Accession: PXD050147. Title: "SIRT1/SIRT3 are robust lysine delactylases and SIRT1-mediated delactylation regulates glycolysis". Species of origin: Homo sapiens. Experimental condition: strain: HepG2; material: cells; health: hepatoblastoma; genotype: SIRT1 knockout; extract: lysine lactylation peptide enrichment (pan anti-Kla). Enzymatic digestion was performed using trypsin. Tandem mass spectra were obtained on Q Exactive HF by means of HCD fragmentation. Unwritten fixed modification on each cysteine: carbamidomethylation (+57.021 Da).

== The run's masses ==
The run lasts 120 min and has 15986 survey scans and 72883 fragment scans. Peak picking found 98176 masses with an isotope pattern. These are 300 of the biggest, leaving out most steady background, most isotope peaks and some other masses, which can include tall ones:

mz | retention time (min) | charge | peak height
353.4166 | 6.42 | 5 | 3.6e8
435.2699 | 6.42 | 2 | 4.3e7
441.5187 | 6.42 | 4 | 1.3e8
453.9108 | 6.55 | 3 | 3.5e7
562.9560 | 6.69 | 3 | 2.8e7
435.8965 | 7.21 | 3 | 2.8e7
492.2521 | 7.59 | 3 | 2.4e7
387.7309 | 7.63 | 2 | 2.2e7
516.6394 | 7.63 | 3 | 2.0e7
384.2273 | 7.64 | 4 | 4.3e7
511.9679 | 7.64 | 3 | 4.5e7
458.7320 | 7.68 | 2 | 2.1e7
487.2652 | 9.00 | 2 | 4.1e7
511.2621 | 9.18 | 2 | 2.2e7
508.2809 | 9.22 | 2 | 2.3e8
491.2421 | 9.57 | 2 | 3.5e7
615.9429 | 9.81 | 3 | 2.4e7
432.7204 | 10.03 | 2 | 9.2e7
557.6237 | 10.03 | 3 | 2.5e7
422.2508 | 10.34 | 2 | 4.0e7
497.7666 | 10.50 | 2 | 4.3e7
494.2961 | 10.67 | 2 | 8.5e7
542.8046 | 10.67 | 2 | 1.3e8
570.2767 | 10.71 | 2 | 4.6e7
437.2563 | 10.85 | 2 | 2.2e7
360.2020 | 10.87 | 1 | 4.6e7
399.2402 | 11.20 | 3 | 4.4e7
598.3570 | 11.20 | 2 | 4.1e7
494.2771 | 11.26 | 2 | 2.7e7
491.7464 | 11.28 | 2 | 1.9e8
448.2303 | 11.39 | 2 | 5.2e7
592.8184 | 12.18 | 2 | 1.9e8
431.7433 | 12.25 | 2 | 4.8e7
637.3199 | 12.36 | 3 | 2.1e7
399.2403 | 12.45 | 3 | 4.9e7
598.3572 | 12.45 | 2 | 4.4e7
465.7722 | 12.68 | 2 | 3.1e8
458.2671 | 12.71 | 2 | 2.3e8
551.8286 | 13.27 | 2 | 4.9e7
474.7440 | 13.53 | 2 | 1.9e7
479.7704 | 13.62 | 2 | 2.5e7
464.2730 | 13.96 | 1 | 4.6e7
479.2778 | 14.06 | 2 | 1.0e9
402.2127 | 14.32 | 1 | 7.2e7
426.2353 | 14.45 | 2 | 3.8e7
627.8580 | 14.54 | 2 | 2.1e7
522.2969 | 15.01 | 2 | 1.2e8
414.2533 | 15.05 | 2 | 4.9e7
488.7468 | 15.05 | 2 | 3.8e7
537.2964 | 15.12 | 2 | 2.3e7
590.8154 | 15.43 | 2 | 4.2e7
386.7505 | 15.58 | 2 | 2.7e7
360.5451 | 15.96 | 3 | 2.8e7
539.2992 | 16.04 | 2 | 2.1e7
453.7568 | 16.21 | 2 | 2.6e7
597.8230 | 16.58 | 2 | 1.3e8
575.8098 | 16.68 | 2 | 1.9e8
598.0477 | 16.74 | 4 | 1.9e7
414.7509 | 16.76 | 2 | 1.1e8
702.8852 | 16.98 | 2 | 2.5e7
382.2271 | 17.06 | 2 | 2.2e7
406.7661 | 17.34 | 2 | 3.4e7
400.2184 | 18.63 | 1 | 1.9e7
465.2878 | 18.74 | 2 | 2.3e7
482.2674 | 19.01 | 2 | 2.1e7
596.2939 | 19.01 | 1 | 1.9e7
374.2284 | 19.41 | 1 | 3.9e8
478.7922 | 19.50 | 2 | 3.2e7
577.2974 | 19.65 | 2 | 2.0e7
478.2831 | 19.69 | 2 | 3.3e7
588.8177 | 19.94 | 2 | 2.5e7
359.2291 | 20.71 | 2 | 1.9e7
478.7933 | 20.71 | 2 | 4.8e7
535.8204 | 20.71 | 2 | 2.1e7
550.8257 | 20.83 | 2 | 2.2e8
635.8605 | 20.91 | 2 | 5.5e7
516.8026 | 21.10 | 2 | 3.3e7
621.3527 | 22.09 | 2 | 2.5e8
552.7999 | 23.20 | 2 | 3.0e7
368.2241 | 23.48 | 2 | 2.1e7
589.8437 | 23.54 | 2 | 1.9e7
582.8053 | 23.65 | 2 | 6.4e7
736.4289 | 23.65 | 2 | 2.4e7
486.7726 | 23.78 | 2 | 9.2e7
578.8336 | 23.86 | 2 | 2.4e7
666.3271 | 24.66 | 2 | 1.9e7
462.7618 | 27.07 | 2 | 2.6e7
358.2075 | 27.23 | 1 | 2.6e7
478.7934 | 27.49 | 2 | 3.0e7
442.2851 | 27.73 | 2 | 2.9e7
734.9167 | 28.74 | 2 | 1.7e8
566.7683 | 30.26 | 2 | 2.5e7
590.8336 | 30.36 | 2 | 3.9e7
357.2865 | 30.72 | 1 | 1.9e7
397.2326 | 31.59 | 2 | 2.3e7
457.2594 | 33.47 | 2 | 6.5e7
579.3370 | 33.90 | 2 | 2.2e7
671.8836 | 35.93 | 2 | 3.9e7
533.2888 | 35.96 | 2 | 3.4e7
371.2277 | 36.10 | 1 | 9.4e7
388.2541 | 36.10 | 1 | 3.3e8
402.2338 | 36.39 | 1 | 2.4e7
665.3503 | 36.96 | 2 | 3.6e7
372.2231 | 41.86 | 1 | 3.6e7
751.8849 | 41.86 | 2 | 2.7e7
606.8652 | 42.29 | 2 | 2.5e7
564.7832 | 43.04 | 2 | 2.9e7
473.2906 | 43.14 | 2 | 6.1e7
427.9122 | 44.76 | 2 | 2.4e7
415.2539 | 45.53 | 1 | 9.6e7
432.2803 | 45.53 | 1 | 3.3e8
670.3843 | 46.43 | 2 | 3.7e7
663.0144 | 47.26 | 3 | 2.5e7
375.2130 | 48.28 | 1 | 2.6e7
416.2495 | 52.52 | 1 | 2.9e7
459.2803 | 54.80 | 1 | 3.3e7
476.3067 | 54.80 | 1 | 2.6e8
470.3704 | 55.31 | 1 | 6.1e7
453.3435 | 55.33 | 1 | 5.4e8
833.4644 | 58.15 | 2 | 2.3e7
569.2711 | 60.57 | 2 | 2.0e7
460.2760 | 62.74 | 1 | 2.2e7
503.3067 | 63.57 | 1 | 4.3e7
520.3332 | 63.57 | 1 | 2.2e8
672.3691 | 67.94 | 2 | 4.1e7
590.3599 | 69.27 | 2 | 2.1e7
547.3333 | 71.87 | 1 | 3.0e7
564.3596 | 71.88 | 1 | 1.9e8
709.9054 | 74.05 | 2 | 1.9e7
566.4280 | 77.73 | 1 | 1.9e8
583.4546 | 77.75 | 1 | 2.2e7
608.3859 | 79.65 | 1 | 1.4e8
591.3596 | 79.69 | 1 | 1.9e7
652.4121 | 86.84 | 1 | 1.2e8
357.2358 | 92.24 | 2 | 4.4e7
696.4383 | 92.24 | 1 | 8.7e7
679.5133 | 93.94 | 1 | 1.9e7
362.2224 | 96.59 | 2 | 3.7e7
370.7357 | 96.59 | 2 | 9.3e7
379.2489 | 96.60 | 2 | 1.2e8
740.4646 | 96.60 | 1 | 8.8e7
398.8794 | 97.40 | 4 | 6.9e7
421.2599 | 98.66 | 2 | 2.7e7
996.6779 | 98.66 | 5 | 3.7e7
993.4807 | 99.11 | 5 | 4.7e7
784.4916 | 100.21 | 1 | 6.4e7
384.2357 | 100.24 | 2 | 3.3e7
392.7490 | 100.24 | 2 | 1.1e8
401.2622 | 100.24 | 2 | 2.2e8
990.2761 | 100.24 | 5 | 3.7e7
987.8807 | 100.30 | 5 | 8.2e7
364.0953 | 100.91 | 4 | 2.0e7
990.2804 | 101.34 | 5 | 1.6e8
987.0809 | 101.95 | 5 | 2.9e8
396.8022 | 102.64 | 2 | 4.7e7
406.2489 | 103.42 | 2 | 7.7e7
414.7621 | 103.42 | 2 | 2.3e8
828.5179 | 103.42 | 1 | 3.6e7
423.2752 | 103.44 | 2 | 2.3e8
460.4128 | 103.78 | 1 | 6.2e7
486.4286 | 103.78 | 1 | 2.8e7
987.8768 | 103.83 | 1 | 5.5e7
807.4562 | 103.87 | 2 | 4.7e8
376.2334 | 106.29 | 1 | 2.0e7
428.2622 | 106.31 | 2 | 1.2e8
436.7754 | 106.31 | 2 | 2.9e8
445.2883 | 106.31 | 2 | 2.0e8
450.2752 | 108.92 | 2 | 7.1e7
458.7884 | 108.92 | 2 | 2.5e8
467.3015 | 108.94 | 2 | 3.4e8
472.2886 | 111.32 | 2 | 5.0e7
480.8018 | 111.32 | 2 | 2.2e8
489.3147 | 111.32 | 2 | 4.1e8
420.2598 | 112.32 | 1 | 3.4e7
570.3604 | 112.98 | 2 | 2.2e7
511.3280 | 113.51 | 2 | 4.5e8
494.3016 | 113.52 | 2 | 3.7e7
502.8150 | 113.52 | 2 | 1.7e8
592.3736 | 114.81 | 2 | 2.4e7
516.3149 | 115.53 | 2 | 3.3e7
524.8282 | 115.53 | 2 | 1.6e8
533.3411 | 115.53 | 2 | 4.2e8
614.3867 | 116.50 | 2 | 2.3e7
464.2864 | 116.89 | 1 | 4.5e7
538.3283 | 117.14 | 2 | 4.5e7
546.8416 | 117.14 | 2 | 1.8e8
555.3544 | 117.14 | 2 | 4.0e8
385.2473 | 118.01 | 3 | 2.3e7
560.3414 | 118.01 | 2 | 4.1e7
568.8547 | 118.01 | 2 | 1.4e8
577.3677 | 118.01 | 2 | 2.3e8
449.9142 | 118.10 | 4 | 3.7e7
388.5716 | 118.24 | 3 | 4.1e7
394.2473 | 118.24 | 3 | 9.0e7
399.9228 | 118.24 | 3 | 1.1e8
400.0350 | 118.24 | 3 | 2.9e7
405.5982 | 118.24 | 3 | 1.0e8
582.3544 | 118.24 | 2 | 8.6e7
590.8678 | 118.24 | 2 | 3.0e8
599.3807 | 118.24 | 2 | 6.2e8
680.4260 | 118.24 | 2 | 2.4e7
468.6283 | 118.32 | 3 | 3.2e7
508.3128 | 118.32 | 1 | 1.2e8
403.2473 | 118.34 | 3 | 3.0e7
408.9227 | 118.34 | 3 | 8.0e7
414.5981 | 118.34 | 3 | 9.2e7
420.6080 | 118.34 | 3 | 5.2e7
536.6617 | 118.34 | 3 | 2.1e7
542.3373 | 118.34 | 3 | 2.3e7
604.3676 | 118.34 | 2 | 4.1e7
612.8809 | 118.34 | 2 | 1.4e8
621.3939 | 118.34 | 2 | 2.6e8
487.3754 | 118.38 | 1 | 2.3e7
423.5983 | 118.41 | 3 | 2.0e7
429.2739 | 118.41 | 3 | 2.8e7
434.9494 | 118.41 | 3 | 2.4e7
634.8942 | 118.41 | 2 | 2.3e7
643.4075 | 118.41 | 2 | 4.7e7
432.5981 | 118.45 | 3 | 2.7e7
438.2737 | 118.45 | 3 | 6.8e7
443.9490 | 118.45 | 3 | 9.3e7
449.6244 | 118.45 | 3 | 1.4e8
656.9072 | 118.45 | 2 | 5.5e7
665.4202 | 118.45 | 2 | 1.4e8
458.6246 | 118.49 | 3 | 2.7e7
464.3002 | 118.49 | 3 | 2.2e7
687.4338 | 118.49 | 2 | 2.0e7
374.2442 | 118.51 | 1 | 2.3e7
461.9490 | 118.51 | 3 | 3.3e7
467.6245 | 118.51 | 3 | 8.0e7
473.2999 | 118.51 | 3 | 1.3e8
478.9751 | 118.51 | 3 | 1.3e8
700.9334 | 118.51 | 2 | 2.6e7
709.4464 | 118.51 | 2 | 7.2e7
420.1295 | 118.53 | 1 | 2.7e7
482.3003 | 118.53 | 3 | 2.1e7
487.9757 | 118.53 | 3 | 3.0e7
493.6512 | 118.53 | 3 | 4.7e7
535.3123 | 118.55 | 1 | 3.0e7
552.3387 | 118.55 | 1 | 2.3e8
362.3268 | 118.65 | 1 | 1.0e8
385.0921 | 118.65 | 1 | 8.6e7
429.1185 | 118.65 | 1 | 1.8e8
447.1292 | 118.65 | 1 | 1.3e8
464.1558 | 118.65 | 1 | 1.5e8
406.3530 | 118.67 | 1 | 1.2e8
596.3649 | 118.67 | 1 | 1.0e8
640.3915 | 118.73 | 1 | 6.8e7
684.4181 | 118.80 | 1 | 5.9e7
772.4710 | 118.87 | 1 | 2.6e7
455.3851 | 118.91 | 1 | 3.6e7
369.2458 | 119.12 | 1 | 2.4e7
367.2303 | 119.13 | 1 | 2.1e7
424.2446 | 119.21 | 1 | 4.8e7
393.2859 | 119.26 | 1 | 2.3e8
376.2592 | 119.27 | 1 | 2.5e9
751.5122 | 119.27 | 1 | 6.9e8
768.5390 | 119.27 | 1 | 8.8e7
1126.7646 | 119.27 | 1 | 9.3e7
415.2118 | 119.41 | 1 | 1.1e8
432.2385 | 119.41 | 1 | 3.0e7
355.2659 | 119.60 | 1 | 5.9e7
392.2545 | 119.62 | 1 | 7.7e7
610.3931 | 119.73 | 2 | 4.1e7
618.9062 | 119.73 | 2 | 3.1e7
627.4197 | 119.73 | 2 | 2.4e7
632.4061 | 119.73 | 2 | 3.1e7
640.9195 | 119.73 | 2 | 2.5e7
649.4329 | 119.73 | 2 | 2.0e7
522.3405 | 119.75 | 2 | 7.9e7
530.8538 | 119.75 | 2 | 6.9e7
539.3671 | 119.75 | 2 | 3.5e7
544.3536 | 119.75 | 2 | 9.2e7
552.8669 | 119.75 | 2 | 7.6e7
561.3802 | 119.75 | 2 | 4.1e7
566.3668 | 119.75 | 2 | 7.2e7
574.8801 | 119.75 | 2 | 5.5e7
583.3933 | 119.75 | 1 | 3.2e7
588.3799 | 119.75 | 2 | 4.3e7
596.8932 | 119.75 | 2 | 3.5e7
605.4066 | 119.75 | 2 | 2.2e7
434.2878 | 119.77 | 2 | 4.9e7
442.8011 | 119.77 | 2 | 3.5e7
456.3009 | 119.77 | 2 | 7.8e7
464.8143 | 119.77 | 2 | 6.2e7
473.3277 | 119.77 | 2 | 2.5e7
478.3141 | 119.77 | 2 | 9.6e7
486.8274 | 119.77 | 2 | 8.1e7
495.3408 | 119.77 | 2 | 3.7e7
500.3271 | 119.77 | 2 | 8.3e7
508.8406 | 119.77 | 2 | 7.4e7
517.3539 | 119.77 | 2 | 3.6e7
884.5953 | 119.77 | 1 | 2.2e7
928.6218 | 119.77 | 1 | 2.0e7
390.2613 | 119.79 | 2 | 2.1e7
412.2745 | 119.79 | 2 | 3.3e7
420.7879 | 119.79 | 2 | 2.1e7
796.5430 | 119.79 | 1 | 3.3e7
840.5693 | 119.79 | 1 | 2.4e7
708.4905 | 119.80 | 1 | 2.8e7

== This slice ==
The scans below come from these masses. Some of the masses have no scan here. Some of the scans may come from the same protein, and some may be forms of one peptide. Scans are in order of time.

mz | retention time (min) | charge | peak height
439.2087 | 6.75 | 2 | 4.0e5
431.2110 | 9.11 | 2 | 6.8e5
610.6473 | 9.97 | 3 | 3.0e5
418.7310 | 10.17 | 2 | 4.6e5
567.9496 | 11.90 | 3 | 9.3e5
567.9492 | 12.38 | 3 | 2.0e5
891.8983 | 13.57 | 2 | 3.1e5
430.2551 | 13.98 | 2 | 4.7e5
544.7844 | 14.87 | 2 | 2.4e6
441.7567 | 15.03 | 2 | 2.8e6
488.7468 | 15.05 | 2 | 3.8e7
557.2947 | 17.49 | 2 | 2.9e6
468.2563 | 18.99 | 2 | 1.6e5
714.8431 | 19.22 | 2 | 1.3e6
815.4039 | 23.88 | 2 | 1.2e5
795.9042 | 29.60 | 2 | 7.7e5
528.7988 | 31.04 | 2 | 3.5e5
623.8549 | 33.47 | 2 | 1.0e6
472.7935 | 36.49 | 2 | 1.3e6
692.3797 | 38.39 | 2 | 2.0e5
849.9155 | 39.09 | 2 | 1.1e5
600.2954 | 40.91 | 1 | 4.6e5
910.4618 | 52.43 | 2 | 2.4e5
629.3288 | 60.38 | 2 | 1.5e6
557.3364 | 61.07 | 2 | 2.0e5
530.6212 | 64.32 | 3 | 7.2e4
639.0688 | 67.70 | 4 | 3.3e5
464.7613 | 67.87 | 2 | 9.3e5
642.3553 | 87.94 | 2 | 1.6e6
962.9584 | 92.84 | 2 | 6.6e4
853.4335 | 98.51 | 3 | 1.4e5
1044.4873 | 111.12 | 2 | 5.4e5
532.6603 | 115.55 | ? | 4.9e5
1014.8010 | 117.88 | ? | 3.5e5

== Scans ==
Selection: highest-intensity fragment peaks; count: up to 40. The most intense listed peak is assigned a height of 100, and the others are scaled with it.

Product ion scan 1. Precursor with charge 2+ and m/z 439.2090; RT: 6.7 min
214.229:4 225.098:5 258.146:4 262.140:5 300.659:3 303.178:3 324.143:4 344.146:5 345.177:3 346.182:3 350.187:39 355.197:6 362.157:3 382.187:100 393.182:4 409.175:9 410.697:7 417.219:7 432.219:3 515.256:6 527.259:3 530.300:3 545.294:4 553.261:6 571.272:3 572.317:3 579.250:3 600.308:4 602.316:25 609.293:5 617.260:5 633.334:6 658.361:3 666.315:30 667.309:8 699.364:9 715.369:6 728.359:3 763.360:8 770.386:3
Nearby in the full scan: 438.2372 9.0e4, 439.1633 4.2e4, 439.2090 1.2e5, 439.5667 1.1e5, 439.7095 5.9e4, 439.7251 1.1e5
Interpretation: GGPGK(lac)M(ox)DK (90%)
Protein: RNA-binding protein EWS (EWSR1, Q01844)
Explained peaks:
214.229 4 ?
225.098 5 ?
258.146 4 internal GK(lac)
262.140 5 y2
300.659 3 ?
303.178 3 ?
324.143 4 ?
344.146 5 ?
345.177 3 y3-64
346.182 3 ?
350.187 39 y6-64^2
355.197 6 internal PGK(lac)
362.157 3 ?
382.187 100 y6^2
393.182 4 ?
409.175 9 y3
410.697 7 y7^2
417.219 7 ?
432.219 3 ?
515.256 6 ?
527.259 3 ?
530.300 3 ?
545.294 4 y4-64
553.261 6 ?
571.272 3 ?
572.317 3 ?
579.250 3 ?
600.308 4 ?
602.316 25 y5-64
609.293 5 y4
617.260 5 internal PGK(lac)M(ox)D
633.334 6 ?
658.361 3 ?
666.315 30 y5
667.309 8 b7-64
699.364 9 y6-64
715.369 6 ?
728.359 3 ?
763.360 8 y6
770.386 3 ?

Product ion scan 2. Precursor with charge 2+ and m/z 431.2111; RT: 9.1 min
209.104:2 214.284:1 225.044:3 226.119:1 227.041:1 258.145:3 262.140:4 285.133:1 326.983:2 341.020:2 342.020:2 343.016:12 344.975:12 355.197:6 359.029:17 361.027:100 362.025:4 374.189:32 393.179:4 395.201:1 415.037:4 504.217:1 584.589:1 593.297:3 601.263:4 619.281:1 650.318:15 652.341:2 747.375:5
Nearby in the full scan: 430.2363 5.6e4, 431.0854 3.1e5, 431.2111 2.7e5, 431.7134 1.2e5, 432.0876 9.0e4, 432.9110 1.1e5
Compared with scan 1, this peptide measures about 16.00 Da lighter. The peaks in common include scan 1's y2. Shifted by that mass, divided by the ion's charge: scan 1's y3 to 393.179, y4 to 593.297, y5 to 650.318, y6 to 747.375, y6^2 to 374.189.
Interpretation: GGPGK(lac)MDK (90%)
Protein: RNA-binding protein EWS (EWSR1, Q01844)
Explained peaks:
209.104 2 ?
214.284 1 ?
225.044 3 ?
226.119 1 b5-18^2
227.041 1 ?
258.145 3 ?
262.140 4 y2
285.133 1 ?
326.983 2 ?
341.020 2 ?
342.020 2 ?
343.016 12 ?
344.975 12 ?
355.197 6 internal PGK(lac)
359.029 17 ?
361.027 100 ?
362.025 4 ?
374.189 32 y6^2
393.179 4 y3
395.201 1 ?
415.037 4 ?
504.217 1 ?
584.589 1 ?
593.297 3 y4
601.263 4 internal PGK(lac)MD
619.281 1 ?
650.318 15 y5
652.341 2 ?
747.375 5 y6

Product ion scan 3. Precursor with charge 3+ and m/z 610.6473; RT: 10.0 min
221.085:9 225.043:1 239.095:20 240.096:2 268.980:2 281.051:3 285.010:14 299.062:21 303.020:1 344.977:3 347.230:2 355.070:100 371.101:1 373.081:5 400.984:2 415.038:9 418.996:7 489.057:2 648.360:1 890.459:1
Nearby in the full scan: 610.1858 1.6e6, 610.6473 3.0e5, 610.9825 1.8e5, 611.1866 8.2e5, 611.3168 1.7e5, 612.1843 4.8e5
Interpretation: KKPNEDEVNQDSVK(lac)K (35%); else KKPNEDEVNQDSVKK(lac) (5%); else other (60%)
These differ only in where the modification sits.
Protein: Uncharacterized protein KIAA1143 (KIAA1143, Q96AT1), if the peptide is right
Explained peaks for the first candidate:
221.085 9 ?
225.043 1 ?
239.095 20 ?
240.096 2 ?
268.980 2 ?
281.051 3 ?
285.010 14 ?
299.062 21 ?
303.020 1 ?
344.977 3 ?
347.230 2 y2
355.070 100 ?
371.101 1 ?
373.081 5 ?
400.984 2 ?
415.038 9 ?
418.996 7 ?
489.057 2 ?
648.360 1 y5
890.459 1 y7

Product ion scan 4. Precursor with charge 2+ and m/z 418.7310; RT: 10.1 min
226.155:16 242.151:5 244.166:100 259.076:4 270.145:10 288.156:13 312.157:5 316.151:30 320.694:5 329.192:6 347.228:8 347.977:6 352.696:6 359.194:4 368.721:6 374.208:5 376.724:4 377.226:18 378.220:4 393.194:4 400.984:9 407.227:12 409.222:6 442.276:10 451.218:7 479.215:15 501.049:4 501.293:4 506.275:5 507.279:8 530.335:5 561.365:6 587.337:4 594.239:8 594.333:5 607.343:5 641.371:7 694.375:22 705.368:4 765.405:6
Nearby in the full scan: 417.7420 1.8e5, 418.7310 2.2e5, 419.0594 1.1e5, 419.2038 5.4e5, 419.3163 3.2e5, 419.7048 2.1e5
Interpretation: AASK(lac)YPK (90%)
Protein: Histone-lysine N-methyltransferase SETD5 (SETD5, Q9C0A6)
Explained peaks:
226.155 16 y2-18
242.151 5 ?
244.166 100 y2
259.076 4 ?
270.145 10 ?
288.156 13 ?
312.157 5 ?
316.151 30 ?
320.694 5 ?
329.192 6 ?
347.228 8 ?
347.977 6 ?
352.696 6 ?
359.194 4 internal ASK(lac)
368.721 6 ?
374.208 5 y6-18^2
376.724 4 ?
377.226 18 ?
378.220 4 ?
393.194 4 ?
400.984 9 ?
407.227 12 y3
409.222 6 ?
442.276 10 ?
451.218 7 internal SK(lac)Y
479.215 15 ?
501.049 4 ?
501.293 4 ?
506.275 5 ?
507.279 8 ?
530.335 5 ?
561.365 6 ?
587.337 4 ?
594.239 8 ?
594.333 5 ?
607.343 5 y4
641.371 7 ?
694.375 22 y5
705.368 4 ?
765.405 6 y6

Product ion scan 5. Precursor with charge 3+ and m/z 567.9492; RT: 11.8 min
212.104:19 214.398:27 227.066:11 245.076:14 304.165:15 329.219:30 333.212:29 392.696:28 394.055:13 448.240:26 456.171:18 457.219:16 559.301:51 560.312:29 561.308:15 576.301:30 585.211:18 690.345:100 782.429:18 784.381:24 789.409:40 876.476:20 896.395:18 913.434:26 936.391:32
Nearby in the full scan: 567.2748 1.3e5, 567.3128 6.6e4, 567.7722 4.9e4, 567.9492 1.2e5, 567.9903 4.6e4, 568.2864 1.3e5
Interpretation: KK(lac)PNEDEVNQDSVK (45%); else K(lac)KPNEDEVNQDSVK (45%)
These differ only in where the modification sits.
Protein: Uncharacterized protein KIAA1143 (KIAA1143, Q96AT1)
Explained peaks for the first candidate:
212.104 19 internal PN
214.398 27 ?
227.066 11 internal ED-18
245.076 14 internal ED
304.165 15 ?
329.219 30 b2
333.212 29 y3
392.696 28 b6^2
394.055 13 ?
448.240 26 y4
456.171 18 internal PNED
457.219 16 b7^2
559.301 51 ?
560.312 29 ?
561.308 15 ?
576.301 30 y5
585.211 18 ?
690.345 100 y6
782.429 18 ?
784.381 24 b6
789.409 40 y7
876.476 20 ?
896.395 18 b7-17
913.434 26 b7
936.391 32 ?

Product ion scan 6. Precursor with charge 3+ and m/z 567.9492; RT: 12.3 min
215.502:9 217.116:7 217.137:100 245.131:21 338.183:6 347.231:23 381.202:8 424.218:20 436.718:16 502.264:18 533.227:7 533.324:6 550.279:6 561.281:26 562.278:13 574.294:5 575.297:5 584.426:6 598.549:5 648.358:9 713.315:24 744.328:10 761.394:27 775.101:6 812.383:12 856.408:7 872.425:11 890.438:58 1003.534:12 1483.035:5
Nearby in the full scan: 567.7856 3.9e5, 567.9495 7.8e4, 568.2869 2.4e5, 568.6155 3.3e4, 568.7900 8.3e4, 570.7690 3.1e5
Interpretation: KPNEDEVNQDSVK(lac)K (35%); else other (65%)
Protein: Uncharacterized protein KIAA1143 (KIAA1143, Q96AT1), if the peptide is right
Explained peaks:
215.502 9 ?
217.116 7 ?
217.137 100 ?
245.131 21 ?
338.183 6 ?
347.231 23 y2
381.202 8 ?
424.218 20 ?
436.718 16 ?
502.264 18 ?
533.227 7 ?
533.324 6 ?
550.279 6 ?
561.281 26 ?
562.278 13 p-17^3
574.294 5 ?
575.297 5 ?
584.426 6 ?
598.549 5 ?
648.358 9 y5
713.315 24 b6
744.328 10 ?
761.394 27 ?
775.101 6 ?
812.383 12 b7
856.408 7 ?
872.425 11 ?
890.438 58 ?
1003.534 12 ?
1483.035 5 ?

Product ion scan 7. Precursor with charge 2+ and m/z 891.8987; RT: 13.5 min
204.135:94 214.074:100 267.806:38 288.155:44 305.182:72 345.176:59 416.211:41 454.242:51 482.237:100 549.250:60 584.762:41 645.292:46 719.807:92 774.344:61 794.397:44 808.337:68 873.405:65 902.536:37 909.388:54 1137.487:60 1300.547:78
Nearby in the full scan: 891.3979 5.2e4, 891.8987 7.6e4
Interpretation: SK(lac)GHYEVTGSDDETGK picked at isotope +1 (90%)
Protein: Neuroblast differentiation-associated protein AHNAK (AHNAK, Q09666)
Explained peaks:
204.135 94 y2
214.074 100 ?
267.806 38 ?
288.155 44 b2
305.182 72 y3
345.176 59 b3
416.211 41 y4-18
454.242 51 a4
482.237 100 b4
549.250 60 y5
584.762 41 ?
645.292 46 b5
719.807 92 ?
774.344 61 b6
794.397 44 ?
808.337 68 y8
873.405 65 b7
902.536 37 ?
909.388 54 y9
1137.487 60 y11
1300.547 78 y12

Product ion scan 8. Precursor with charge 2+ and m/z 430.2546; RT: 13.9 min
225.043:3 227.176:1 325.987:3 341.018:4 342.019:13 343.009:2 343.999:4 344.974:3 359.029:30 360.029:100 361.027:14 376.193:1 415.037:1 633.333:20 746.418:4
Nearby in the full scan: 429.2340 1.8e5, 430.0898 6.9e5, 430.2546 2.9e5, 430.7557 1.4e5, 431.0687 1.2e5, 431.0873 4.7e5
Interpretation: IIGK(lac)NSR (40%); else other (60%)
Protein: Nischarin (NISCH, Q9Y2I1), if the peptide is right
Explained peaks:
225.043 3 ?
227.176 1 b2
325.987 3 ?
341.018 4 ?
342.019 13 ?
343.009 2 ?
343.999 4 ?
344.974 3 ?
359.029 30 ?
360.029 100 ?
361.027 14 ?
376.193 1 y3
415.037 1 ?
633.333 20 y5
746.418 4 y6

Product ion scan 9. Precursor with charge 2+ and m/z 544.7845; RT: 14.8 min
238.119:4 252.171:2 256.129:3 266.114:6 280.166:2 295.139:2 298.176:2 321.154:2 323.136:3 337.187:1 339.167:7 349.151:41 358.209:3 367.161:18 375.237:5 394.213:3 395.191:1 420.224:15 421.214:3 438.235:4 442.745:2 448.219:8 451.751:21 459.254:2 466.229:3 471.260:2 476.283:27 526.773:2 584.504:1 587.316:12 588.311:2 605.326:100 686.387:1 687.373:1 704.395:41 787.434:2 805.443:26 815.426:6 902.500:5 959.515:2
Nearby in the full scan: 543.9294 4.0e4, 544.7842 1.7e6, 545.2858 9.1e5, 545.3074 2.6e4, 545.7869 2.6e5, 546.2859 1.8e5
Interpretation: EGPTVETK(lac)R (90%)
Protein: Uncharacterized protein KIAA1143 (KIAA1143, Q96AT1)
Explained peaks:
238.119 4 ?
252.171 2 ?
256.129 3 a3
266.114 6 b3-18
280.166 2 internal PTV-18
295.139 2 ?
298.176 2 internal PTV
321.154 2 ?
323.136 3 ?
337.187 1 ?
339.167 7 ?
349.151 41 ?
358.209 3 y2-17
367.161 18 b4-18
375.237 5 y2
394.213 3 ?
395.191 1 ?
420.224 15 ?
421.214 3 ?
438.235 4 ?
442.745 2 y7-18^2
448.219 8 ?
451.751 21 y7^2
459.254 2 y3-17
466.229 3 b5-18
471.260 2 y8-18^2
476.283 27 y3
526.773 2 ?
584.504 1 ?
587.316 12 y4-18
588.311 2 ?
605.326 100 y4
686.387 1 y5-18
687.373 1 y5-17
704.395 41 y5
787.434 2 y6-18
805.443 26 y6
815.426 6 ?
902.500 5 y7
959.515 2 y8

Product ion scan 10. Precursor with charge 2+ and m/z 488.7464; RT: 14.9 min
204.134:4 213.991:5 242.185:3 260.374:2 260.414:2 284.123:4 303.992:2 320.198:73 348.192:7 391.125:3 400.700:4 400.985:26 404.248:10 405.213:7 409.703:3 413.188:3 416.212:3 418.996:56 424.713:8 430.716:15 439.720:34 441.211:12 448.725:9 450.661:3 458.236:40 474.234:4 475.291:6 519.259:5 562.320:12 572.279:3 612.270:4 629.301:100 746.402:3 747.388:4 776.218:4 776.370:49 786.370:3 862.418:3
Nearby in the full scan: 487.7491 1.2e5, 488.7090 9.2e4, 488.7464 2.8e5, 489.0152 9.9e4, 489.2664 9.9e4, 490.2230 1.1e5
Interpretation: K(lac)FGNPGER (75%); else other (25%)
Protein: Probable ATP-dependent RNA helicase DDX17 (DDX17, Q92841), if the peptide is right
Explained peaks:
204.134 4 ?
213.991 5 ?
242.185 3 ?
260.374 2 ?
260.414 2 ?
284.123 4 internal PGE
303.992 2 ?
320.198 73 a2
348.192 7 b2
391.125 3 ?
400.700 4 ?
400.985 26 ?
404.248 10 ?
405.213 7 b3
409.703 3 ?
413.188 3 ?
416.212 3 ?
418.996 56 ?
424.713 8 ?
430.716 15 ?
439.720 34 ?
441.211 12 y4-17
448.725 9 ?
450.661 3 ?
458.236 40 y4
474.234 4 ?
475.291 6 ?
519.259 5 b4
562.320 12 ?
572.279 3 y5
612.270 4 y6-17
629.301 100 y6
746.402 3 ?
747.388 4 ?
776.218 4 ?
776.370 49 y7
786.370 3 ?
862.418 3 ?

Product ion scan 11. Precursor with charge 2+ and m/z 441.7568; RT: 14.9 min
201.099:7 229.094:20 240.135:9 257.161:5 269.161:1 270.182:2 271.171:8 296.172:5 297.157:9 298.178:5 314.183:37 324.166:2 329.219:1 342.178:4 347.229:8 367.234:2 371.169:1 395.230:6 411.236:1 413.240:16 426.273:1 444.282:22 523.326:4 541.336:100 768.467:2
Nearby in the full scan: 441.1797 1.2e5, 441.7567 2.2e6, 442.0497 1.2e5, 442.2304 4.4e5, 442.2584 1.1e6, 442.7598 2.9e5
Interpretation: GGGGLPPK(lac)K (70%); else other (30%)
Protein: Probable ATP-dependent RNA helicase DDX17 (DDX17, Q92841), if the peptide is right
Explained peaks:
201.099 7 a4
229.094 20 b4
240.135 9 ?
257.161 5 ?
269.161 1 ?
270.182 2 internal PK(lac)-28
271.171 8 y4^2
296.172 5 ?
297.157 9 ?
298.178 5 internal PK(lac)
314.183 37 a5
324.166 2 b5-18
329.219 1 y2-18
342.178 4 b5
347.229 8 y2
367.234 2 ?
371.169 1 ?
395.230 6 internal PPK(lac)
411.236 1 ?
413.240 16 ?
426.273 1 y3-18
444.282 22 y3
523.326 4 y4-18
541.336 100 y4
768.467 2 y7

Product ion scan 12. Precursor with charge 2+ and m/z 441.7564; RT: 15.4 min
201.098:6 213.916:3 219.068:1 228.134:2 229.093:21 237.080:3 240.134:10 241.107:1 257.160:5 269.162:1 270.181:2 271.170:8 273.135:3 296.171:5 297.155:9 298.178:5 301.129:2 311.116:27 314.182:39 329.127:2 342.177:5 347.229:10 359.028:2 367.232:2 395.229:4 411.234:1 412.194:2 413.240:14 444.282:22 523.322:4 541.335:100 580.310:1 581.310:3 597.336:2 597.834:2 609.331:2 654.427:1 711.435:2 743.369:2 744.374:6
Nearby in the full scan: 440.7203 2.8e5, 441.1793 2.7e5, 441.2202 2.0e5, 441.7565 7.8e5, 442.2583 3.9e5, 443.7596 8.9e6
Interpretation: GGGGLPPK(lac)K (65%); else GGGGLPPKK(lac) (5%); else other (30%)
These differ only in where the modification sits.
Protein: Probable ATP-dependent RNA helicase DDX17 (DDX17, Q92841), if the peptide is right
Explained peaks for the first candidate:
201.098 6 a4
213.916 3 ?
219.068 1 ?
228.134 2 internal GGL
229.093 21 b4
237.080 3 ?
240.134 10 ?
241.107 1 ?
257.160 5 ?
269.162 1 ?
270.181 2 internal PK(lac)-28
271.170 8 y4^2
273.135 3 ?
296.171 5 ?
297.155 9 ?
298.178 5 internal PK(lac)
301.129 2 ?
311.116 27 ?
314.182 39 a5
329.127 2 ?
342.177 5 b5
347.229 10 y2
359.028 2 ?
367.232 2 ?
395.229 4 internal PPK(lac)
411.234 1 ?
412.194 2 ?
413.240 14 ?
444.282 22 y3
523.322 4 y4-18
541.335 100 y4
580.310 1 ?
581.310 3 ?
597.336 2 ?
597.834 2 ?
609.331 2 ?
654.427 1 ?
711.435 2 y6
743.369 2 ?
744.374 6 ?

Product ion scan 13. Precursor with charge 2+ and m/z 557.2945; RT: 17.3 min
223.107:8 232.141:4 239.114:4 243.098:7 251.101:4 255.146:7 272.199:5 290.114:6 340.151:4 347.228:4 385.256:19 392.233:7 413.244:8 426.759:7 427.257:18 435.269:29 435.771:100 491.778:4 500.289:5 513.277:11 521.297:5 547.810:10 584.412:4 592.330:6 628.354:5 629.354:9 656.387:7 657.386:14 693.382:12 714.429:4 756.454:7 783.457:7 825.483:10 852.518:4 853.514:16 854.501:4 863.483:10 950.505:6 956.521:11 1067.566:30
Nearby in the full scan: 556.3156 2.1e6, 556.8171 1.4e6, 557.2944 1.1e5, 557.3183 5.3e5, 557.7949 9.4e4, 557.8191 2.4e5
Interpretation: YSGLTASSK(lac)K (40%); else other (60%)
Protein: Uncharacterized protein KIAA1143 (KIAA1143, Q96AT1), if the peptide is right
Explained peaks:
223.107 8 a2
232.141 4 ?
239.114 4 ?
243.098 7 ?
251.101 4 b2
255.146 7 ?
272.199 5 ?
290.114 6 b3-18
340.151 4 ?
347.228 4 y2
385.256 19 ?
392.233 7 ?
413.244 8 ?
426.759 7 ?
427.257 18 ?
435.269 29 ?
435.771 100 ?
491.778 4 ?
500.289 5 ?
513.277 11 ?
521.297 5 y4
547.810 10 ?
584.412 4 ?
592.330 6 y5
628.354 5 ?
629.354 9 ?
656.387 7 ?
657.386 14 ?
693.382 12 y6
714.429 4 ?
756.454 7 ?
783.457 7 ?
825.483 10 ?
852.518 4 ?
853.514 16 ?
854.501 4 ?
863.483 10 y8
950.505 6 y9
956.521 11 ?
1067.566 30 ?

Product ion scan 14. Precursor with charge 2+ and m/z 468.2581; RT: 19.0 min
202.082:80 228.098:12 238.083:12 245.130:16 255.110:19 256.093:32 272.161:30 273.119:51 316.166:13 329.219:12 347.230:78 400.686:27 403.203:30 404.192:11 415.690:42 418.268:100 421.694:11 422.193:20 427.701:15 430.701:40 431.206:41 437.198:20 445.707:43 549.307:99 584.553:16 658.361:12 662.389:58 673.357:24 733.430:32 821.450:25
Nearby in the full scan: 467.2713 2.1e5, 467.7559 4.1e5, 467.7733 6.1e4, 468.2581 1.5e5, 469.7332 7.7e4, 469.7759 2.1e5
Interpretation: NSALMAK(lac)K picked at isotope +1 (65%); else NSALMAKK(lac) picked at isotope +1 (5%); else other (30%)
These differ only in where the modification sits.
Protein: Pleiotropic regulator 1 (PLRG1, O43660), if the peptide is right
Explained peaks for the first candidate:
202.082 80 b2
228.098 12 ?
238.083 12 ?
245.130 16 internal LM
255.110 19 b3-18
256.093 32 b3-17
272.161 30 internal AK(lac)
273.119 51 b3
316.166 13 ?
329.219 12 y2-18
347.230 78 y2
400.686 27 ?
403.203 30 internal MAK(lac)
404.192 11 ?
415.690 42 ?
418.268 100 y3
421.694 11 ?
422.193 20 ?
427.701 15 ?
430.701 40 ?
431.206 41 ?
437.198 20 ?
445.707 43 ?
549.307 99 y4
584.553 16 ?
658.361 12 ?
662.389 58 y5
673.357 24 ?
733.430 32 y6
821.450 25 ?

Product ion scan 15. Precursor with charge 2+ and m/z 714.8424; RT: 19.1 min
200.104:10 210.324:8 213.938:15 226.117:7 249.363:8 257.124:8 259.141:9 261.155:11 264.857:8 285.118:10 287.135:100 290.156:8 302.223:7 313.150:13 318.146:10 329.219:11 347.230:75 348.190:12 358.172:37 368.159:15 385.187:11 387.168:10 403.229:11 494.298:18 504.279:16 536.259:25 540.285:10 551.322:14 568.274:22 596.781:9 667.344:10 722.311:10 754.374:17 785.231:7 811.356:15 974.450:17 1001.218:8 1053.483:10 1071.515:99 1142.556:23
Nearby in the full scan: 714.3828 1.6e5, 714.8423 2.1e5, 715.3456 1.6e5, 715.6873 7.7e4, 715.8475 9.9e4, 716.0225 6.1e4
Interpretation: TGQAPGYSYTAANK (99%)
Protein: Cytochrome c (CYCS, P99999)
Explained peaks:
200.104 10 internal QA
210.324 8 ?
213.938 15 ?
226.117 7 internal APG
249.363 8 ?
257.124 8 internal GQA
259.141 9 a3
261.155 11 y2
264.857 8 ?
285.118 10 ?
287.135 100 b3
290.156 8 ?
302.223 7 ?
313.150 13 ?
318.146 10 internal PGY
329.219 11 ?
347.230 75 ?
348.190 12 ?
358.172 37 b4
368.159 15 ?
385.187 11 ?
387.168 10 ?
403.229 11 y4
494.298 18 ?
504.279 16 y5
536.259 25 y10^2
540.285 10 ?
551.322 14 ?
568.274 22 ?
596.781 9 ?
667.344 10 y6
722.311 10 ?
754.374 17 y7
785.231 7 ?
811.356 15 ?
974.450 17 y9
1001.218 8 ?
1053.483 10 ?
1071.515 99 y10
1142.556 23 y11

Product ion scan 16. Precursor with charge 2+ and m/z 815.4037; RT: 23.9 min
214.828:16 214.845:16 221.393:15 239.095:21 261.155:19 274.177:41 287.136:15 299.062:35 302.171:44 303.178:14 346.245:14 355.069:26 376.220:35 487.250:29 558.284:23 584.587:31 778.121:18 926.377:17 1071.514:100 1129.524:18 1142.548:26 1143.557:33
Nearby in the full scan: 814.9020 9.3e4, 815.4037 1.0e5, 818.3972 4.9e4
Interpretation: K(lac)TGQAPGYSYTAANK picked at isotope +1 (40%); else other (60%)
Protein: Cytochrome c (CYCS, P99999), if the peptide is right
Explained peaks:
214.828 16 ?
214.845 16 ?
221.393 15 ?
239.095 21 ?
261.155 19 y2
274.177 41 a2
287.136 15 internal TGQ
299.062 35 ?
302.171 44 b2
303.178 14 ?
346.245 14 ?
355.069 26 ?
376.220 35 ?
487.250 29 b4
558.284 23 b5
584.587 31 ?
778.121 18 ?
926.377 17 ?
1071.514 100 y10
1129.524 18 ?
1142.548 26 y11
1143.557 33 y11 isotope

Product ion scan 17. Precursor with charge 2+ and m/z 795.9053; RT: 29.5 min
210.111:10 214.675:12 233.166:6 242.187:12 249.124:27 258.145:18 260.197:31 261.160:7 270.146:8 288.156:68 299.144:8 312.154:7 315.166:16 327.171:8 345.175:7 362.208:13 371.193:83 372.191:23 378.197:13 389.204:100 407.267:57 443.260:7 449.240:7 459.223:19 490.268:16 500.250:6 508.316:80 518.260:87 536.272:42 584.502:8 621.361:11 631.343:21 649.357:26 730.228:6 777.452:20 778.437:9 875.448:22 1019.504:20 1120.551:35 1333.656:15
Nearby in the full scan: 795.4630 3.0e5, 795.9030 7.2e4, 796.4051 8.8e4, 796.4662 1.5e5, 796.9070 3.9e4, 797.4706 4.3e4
Interpretation: GK(lac)GGVTGSPEASISGSK (75%); else other (25%)
Protein: Neuroblast differentiation-associated protein AHNAK (AHNAK, Q09666), if the peptide is right
Explained peaks:
210.111 10 ?
214.675 12 ?
233.166 6 ?
242.187 12 ?
249.124 27 ?
258.145 18 b2
260.197 31 ?
261.160 7 ?
270.146 8 internal SIS-18
288.156 68 internal SIS
299.144 8 ?
312.154 7 ?
315.166 16 b3
327.171 8 ?
345.175 7 internal VTGS
362.208 13 ?
371.193 83 ?
372.191 23 b4
378.197 13 y4
389.204 100 ?
407.267 57 ?
443.260 7 ?
449.240 7 ?
459.223 19 ?
490.268 16 ?
500.250 6 ?
508.316 80 ?
518.260 87 ?
536.272 42 ?
584.502 8 ?
621.361 11 ?
631.343 21 y7-18
649.357 26 y7
730.228 6 ?
777.452 20 ?
778.437 9 ?
875.448 22 y9
1019.504 20 y11
1120.551 35 y12
1333.656 15 y15

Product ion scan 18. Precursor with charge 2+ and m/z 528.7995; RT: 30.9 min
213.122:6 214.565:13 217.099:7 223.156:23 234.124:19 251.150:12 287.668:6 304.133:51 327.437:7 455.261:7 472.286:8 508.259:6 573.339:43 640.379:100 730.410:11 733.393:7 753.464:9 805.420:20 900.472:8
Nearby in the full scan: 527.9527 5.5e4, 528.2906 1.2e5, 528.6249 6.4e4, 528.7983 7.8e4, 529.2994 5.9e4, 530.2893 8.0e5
Interpretation: VGM(ox)IPAPK(lac)R (40%); else other (60%)
Protein: SURP and G-patch domain-containing protein 2 (SUGP2, Q8IX01), if the peptide is right
Explained peaks:
213.122 6 ?
214.565 13 ?
217.099 7 ?
223.156 23 ?
234.124 19 ?
251.150 12 ?
287.668 6 ?
304.133 51 b3
327.437 7 ?
455.261 7 y3-17
472.286 8 y3
508.259 6 ?
573.339 43 ?
640.379 100 y5
730.410 11 ?
733.393 7 ?
753.464 9 y6
805.420 20 ?
900.472 8 ?

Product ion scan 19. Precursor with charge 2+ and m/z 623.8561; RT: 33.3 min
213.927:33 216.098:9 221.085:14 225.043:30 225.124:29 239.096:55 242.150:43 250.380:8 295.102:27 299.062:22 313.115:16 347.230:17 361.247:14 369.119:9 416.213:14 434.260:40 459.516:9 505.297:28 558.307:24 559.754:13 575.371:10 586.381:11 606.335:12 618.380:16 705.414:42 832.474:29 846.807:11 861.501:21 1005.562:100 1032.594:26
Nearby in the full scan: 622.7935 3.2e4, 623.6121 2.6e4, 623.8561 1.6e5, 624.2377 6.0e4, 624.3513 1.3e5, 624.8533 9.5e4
Interpretation: LQGSGVSLASK(lac)K (75%); else other (25%)
Protein: Neuroblast differentiation-associated protein AHNAK (AHNAK, Q09666), if the peptide is right
Explained peaks:
213.927 33 ?
216.098 9 ?
221.085 14 ?
225.043 30 ?
225.124 29 b2-17
239.096 55 ?
242.150 43 b2
250.380 8 ?
295.102 27 ?
299.062 22 ?
313.115 16 ?
347.230 17 y2
361.247 14 ?
369.119 9 ?
416.213 14 ?
434.260 40 y3
459.516 9 ?
505.297 28 y4
558.307 24 y11-18^2
559.754 13 ?
575.371 10 ?
586.381 11 ?
606.335 12 ?
618.380 16 y5
705.414 42 y6
832.474 29 ?
846.807 11 ?
861.501 21 y8
1005.562 100 y10
1032.594 26 ?

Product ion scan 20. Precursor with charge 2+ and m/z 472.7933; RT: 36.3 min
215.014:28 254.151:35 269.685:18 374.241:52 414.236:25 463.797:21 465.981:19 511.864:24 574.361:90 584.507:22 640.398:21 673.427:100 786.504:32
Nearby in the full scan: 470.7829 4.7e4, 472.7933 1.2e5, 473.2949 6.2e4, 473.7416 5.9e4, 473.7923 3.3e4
Interpretation: ASIVK(lac)NLK (90%)
Protein: SH2/SH3 adapter protein NCK1 (NCK1, P16333)
Explained peaks:
215.014 28 ?
254.151 35 b3-18
269.685 18 ?
374.241 52 y3
414.236 25 internal VK(lac)N
463.797 21 ?
465.981 19 ?
511.864 24 ?
574.361 90 y4
584.507 22 ?
640.398 21 ?
673.427 100 y5
786.504 32 y6

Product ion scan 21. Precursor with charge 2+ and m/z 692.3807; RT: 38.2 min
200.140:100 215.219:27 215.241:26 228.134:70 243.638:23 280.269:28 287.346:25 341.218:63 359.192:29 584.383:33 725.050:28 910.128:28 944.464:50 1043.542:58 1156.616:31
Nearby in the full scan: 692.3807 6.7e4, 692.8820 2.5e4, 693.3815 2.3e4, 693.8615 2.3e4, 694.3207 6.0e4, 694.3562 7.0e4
Interpretation: NLIVK(lac)QEQPDK (40%); else other (60%)
Protein: PHD finger protein 21A (PHF21A, Q96BD5), if the peptide is right
Explained peaks:
200.140 100 a2
215.219 27 ?
215.241 26 ?
228.134 70 b2
243.638 23 ?
280.269 28 ?
287.346 25 ?
341.218 63 b3
359.192 29 y3
584.383 33 ?
725.050 28 ?
910.128 28 ?
944.464 50 y7
1043.542 58 y8
1156.616 31 y9

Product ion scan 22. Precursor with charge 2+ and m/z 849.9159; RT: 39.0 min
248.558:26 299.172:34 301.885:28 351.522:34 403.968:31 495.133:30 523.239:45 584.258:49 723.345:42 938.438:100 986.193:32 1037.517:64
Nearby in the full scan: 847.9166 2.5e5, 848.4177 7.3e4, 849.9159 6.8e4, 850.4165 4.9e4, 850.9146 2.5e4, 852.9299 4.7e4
Interpretation: FTDGQLVSQK(lac)SDSSK (40%); else other (60%)
Protein: Egl nine homolog 1 (EGLN1, Q9GZT9), if the peptide is right
Explained peaks:
248.558 26 ?
299.172 34 internal GQL
301.885 28 ?
351.522 34 ?
403.968 31 ?
495.133 30 ?
523.239 45 y5
584.258 49 ?
723.345 42 y6
938.438 100 y8
986.193 32 ?
1037.517 64 y9

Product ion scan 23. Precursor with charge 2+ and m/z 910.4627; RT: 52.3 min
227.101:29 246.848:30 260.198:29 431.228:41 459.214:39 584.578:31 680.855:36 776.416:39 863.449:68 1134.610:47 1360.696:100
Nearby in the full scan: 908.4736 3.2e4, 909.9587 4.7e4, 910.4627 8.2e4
Interpretation: GGVTGSPEASISGSK(lac)GDLK picked at isotope +1 (40%); else other (60%)
Protein: Neuroblast differentiation-associated protein AHNAK (AHNAK, Q09666), if the peptide is right
Explained peaks:
227.101 29 internal PE
246.848 30 ?
260.198 29 y2
431.228 41 a6
459.214 39 b6
584.578 31 ?
680.855 36 y13^2
776.416 39 y7
863.449 68 y8
1134.610 47 y11
1360.696 100 y13

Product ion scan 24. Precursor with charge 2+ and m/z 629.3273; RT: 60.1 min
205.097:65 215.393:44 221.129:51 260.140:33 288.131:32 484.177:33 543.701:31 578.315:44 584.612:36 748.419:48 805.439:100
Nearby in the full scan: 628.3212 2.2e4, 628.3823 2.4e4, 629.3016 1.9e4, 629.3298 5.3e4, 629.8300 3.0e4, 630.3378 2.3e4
Interpretation: FGTFGGLGSK(lac)SK (35%); else other (65%)
Protein: Neuroblast differentiation-associated protein AHNAK (AHNAK, Q09666), if the peptide is right
Explained peaks:
205.097 65 b2
215.393 44 ?
221.129 51 ?
260.140 33 ?
288.131 32 b3-18
484.177 33 ?
543.701 31 ?
578.315 44 y5
584.612 36 ?
748.419 48 y7
805.439 100 y8

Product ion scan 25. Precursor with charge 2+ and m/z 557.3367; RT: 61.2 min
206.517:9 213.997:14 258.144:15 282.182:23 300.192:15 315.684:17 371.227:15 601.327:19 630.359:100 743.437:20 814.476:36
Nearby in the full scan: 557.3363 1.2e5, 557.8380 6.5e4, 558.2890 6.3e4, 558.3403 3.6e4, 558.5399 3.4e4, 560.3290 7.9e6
Interpretation: LSVAIPK(lac)ASR (40%); else other (60%)
Protein: tRNA selenocysteine 1-associated protein 1 (TRNAU1AP, Q9NX07), if the peptide is right
Explained peaks:
206.517 9 ?
213.997 14 ?
258.144 15 internal SVA
282.182 23 b3-18
300.192 15 b3
315.684 17 y5^2
371.227 15 b4
601.327 19 ?
630.359 100 y5
743.437 20 y6
814.476 36 y7

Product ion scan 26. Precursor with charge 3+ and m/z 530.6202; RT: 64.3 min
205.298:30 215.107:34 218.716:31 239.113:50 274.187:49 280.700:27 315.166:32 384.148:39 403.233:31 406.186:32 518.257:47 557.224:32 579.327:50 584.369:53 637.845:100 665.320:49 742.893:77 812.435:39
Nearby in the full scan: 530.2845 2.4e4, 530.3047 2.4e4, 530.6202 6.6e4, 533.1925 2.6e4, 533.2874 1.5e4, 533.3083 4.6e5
Interpretation: NK(lac)VRPGSLFDEVR picked at isotope +1 (40%); else other (60%)
Protein: NK-tumor recognition protein (NKTR, P30414), if the peptide is right
Explained peaks:
205.298 30 ?
215.107 34 ?
218.716 31 ?
239.113 50 ?
274.187 49 y2
280.700 27 ?
315.166 32 b2
384.148 39 ?
403.233 31 y3
406.186 32 ?
518.257 47 y4
557.224 32 ?
579.327 50 ?
584.369 53 ?
637.845 100 y11^2
665.320 49 y5
742.893 77 ?
812.435 39 ?

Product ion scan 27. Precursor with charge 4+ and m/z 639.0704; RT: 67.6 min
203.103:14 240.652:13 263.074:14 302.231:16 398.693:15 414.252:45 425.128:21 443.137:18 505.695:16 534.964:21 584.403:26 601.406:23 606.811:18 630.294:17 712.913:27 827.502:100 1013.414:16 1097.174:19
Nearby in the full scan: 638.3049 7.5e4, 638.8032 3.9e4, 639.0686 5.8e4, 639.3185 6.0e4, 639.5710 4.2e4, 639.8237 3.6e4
Interpretation: EDDTATEETHPVSWKPEIIK(lac)R (35%); else other (65%)
Protein: Pleiotropic regulator 1 (PLRG1, O43660), if the peptide is right
Explained peaks:
203.103 14 ?
240.652 13 ?
263.074 14 ?
302.231 16 ?
398.693 15 ?
414.252 45 y6^2
425.128 21 ?
443.137 18 b4-18
505.695 16 ?
534.964 21 ?
584.403 26 ?
601.406 23 y4
606.811 18 ?
630.294 17 ?
712.913 27 y11^2
827.502 100 y6
1013.414 16 ?
1097.174 19 ?

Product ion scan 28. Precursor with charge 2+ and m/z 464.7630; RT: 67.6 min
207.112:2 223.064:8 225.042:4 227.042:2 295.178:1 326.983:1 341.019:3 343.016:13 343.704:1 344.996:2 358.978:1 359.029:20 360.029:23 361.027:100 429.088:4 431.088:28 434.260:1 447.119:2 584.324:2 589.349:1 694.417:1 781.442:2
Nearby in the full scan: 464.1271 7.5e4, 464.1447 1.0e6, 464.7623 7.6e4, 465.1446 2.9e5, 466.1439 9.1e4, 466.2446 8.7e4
Interpretation: FSLFK(lac)SK (25%); else FSLFKSK(lac) (15%); else other (60%)
These differ only in where the modification sits.
Protein: Neuroblast differentiation-associated protein AHNAK (AHNAK, Q09666), if the peptide is right
Explained peaks for the first candidate:
207.112 2 a2
223.064 8 ?
225.042 4 ?
227.042 2 ?
295.178 1 ?
326.983 1 ?
341.019 3 ?
343.016 13 ?
343.704 1 ?
344.996 2 ?
358.978 1 ?
359.029 20 ?
360.029 23 ?
361.027 100 ?
429.088 4 ?
431.088 28 ?
434.260 1 y3
447.119 2 ?
584.324 2 ?
589.349 1 ?
694.417 1 y5
781.442 2 y6

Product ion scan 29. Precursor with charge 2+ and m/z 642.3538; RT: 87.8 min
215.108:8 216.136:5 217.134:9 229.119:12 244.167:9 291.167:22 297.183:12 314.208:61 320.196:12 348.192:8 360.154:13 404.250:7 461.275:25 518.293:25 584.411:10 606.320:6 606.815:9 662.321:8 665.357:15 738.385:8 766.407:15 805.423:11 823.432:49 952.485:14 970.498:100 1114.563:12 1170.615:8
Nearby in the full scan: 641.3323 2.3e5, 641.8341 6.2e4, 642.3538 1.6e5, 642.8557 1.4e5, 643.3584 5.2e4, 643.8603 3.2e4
Interpretation: LK(lac)FGTFGGLGSK (75%); else other (25%)
Protein: Neuroblast differentiation-associated protein AHNAK (AHNAK, Q09666), if the peptide is right
Explained peaks:
215.108 8 ?
216.136 5 y2-18
217.134 9 ?
229.119 12 ?
244.167 9 ?
291.167 22 y3
297.183 12 b2-17
314.208 61 b2
320.196 12 internal K(lac)F-28
348.192 8 internal K(lac)F
360.154 13 ?
404.250 7 y4
461.275 25 b3
518.293 25 b4
584.411 10 ?
606.320 6 ?
606.815 9 ?
662.321 8 ?
665.357 15 y7
738.385 8 ?
766.407 15 b6
805.423 11 b7-18
823.432 49 b7
952.485 14 y10-18
970.498 100 y10
1114.563 12 ?
1170.615 8 y11

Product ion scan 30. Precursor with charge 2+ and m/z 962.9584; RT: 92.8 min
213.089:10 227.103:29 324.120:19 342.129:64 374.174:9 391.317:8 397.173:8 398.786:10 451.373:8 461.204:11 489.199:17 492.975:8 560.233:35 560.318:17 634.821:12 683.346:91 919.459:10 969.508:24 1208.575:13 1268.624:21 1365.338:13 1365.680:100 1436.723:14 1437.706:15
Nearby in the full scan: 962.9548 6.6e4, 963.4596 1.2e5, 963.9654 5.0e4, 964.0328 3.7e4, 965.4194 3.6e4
Interpretation: DPEFAPPSDYFVGQK(lac)R (40%); else other (60%)
Protein: Coiled-coil domain-containing protein 174 (CCDC174, Q6PII3), if the peptide is right
Explained peaks:
213.089 10 b2
227.103 29 internal PE
324.120 19 b3-18
342.129 64 b3
374.174 9 internal PEF
391.317 8 ?
397.173 8 internal PPSD
398.786 10 ?
451.373 8 ?
461.204 11 a4
489.199 17 b4
492.975 8 ?
560.233 35 b5
560.318 17 y4
634.821 12 y10^2
683.346 91 y11^2
919.459 10 ?
969.508 24 y7
1208.575 13 ?
1268.624 21 y10
1365.338 13 ?
1365.680 100 y11
1436.723 14 y12
1437.706 15 ?

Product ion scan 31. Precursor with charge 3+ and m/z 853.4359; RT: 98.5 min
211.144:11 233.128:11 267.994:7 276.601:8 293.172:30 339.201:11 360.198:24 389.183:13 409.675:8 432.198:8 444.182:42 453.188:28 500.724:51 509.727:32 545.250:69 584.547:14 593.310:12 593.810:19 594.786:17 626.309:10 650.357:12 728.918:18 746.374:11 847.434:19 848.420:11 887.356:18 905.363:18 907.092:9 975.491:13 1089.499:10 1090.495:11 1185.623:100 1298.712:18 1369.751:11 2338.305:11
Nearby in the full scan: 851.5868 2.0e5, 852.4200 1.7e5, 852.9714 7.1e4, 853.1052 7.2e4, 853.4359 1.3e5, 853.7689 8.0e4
Interpretation: M(ox)PSESAAQSLAVALPLQTK(lac)ADANR picked at isotope +1 (40%); else other (60%)
Protein: Pleiotropic regulator 1 (PLRG1, O43660), if the peptide is right
Explained peaks:
211.144 11 ?
233.128 11 ?
267.994 7 ?
276.601 8 ?
293.172 30 ?
339.201 11 internal PLQ
360.198 24 y3
389.183 13 ?
409.675 8 ?
432.198 8 ?
444.182 42 ?
453.188 28 ?
500.724 51 ?
509.727 32 ?
545.250 69 ?
584.547 14 ?
593.310 12 y10^2
593.810 19 y10^2 isotope
594.786 17 ?
626.309 10 ?
650.357 12 ?
728.918 18 ?
746.374 11 y6
847.434 19 y7
848.420 11 ?
887.356 18 b9-18
905.363 18 b9
907.092 9 ?
975.491 13 y8
1089.499 10 b11
1090.495 11 b11 isotope
1185.623 100 y10
1298.712 18 y11
1369.751 11 y12
2338.305 11 ?

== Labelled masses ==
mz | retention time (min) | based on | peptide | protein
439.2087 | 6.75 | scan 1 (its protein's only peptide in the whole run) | GGPGK(lac)M(ox)DK | EWSR1 (rests on one peptide)
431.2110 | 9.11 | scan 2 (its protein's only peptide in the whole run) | GGPGK(lac)MDK | EWSR1 (rests on one peptide)
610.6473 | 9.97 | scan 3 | KKPNEDEVNQDSVK(lac)K (only a guess) | KIAA1143, if the peptide is right
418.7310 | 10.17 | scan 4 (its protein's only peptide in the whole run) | AASK(lac)YPK | SETD5 (rests on one peptide)
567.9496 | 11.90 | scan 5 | KK(lac)PNEDEVNQDSVK (site uncertain) | KIAA1143
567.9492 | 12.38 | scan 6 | KPNEDEVNQDSVK(lac)K (only a guess) | KIAA1143, if the peptide is right
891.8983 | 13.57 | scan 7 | SK(lac)GHYEVTGSDDETGK picked at isotope +1 | AHNAK
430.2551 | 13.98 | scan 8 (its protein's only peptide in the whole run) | IIGK(lac)NSR (only a guess) | NISCH, if the peptide is right (rests on one peptide)
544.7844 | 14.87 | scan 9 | EGPTVETK(lac)R | KIAA1143
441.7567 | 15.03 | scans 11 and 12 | GGGGLPPK(lac)K (uncertain) | DDX17, if the peptide is right
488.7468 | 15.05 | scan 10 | K(lac)FGNPGER (uncertain) | DDX17, if the peptide is right
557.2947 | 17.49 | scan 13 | YSGLTASSK(lac)K (only a guess) | KIAA1143, if the peptide is right
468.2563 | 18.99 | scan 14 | NSALMAK(lac)K picked at isotope +1 (uncertain) | PLRG1, if the peptide is right
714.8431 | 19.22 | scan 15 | TGQAPGYSYTAANK | CYCS
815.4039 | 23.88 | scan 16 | K(lac)TGQAPGYSYTAANK picked at isotope +1 (only a guess) | CYCS, if the peptide is right
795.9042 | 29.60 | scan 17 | GK(lac)GGVTGSPEASISGSK (uncertain) | AHNAK, if the peptide is right
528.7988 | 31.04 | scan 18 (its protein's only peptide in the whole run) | VGM(ox)IPAPK(lac)R (only a guess) | SUGP2, if the peptide is right (rests on one peptide)
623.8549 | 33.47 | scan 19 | LQGSGVSLASK(lac)K (uncertain) | AHNAK, if the peptide is right
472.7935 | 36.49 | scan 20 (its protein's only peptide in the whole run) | ASIVK(lac)NLK | NCK1 (rests on one peptide)
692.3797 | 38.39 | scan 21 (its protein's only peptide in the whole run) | NLIVK(lac)QEQPDK (only a guess) | PHF21A, if the peptide is right (rests on one peptide)
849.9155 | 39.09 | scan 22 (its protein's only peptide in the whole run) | FTDGQLVSQK(lac)SDSSK (only a guess) | EGLN1, if the peptide is right (rests on one peptide)
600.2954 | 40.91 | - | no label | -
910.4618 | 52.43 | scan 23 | GGVTGSPEASISGSK(lac)GDLK picked at isotope +1 (only a guess) | AHNAK, if the peptide is right
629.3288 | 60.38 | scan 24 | FGTFGGLGSK(lac)SK (only a guess) | AHNAK, if the peptide is right
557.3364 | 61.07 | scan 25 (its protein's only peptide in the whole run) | LSVAIPK(lac)ASR (only a guess) | TRNAU1AP, if the peptide is right (rests on one peptide)
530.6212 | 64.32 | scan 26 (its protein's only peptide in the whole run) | NK(lac)VRPGSLFDEVR picked at isotope +1 (only a guess) | NKTR, if the peptide is right (rests on one peptide)
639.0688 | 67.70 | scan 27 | EDDTATEETHPVSWKPEIIK(lac)R (only a guess) | PLRG1, if the peptide is right
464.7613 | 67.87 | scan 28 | FSLFK(lac)SK (only a guess) | AHNAK, if the peptide is right
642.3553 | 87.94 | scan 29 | LK(lac)FGTFGGLGSK (uncertain) | AHNAK, if the peptide is right
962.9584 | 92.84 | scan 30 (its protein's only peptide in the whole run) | DPEFAPPSDYFVGQK(lac)R (only a guess) | CCDC174, if the peptide is right (rests on one peptide)
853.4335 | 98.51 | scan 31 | M(ox)PSESAAQSLAVALPLQTK(lac)ADANR picked at isotope +1 (only a guess) | PLRG1, if the peptide is right
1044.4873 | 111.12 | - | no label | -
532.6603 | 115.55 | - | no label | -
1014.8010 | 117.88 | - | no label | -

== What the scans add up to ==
- Scans 5 and 9: 2 peptides of Uncharacterized protein KIAA1143 (KIAA1143, Q96AT1). These scans cover residues 29-37 and 119-132 of its 154 residues. Scans 3, 6 and 13 may belong here too.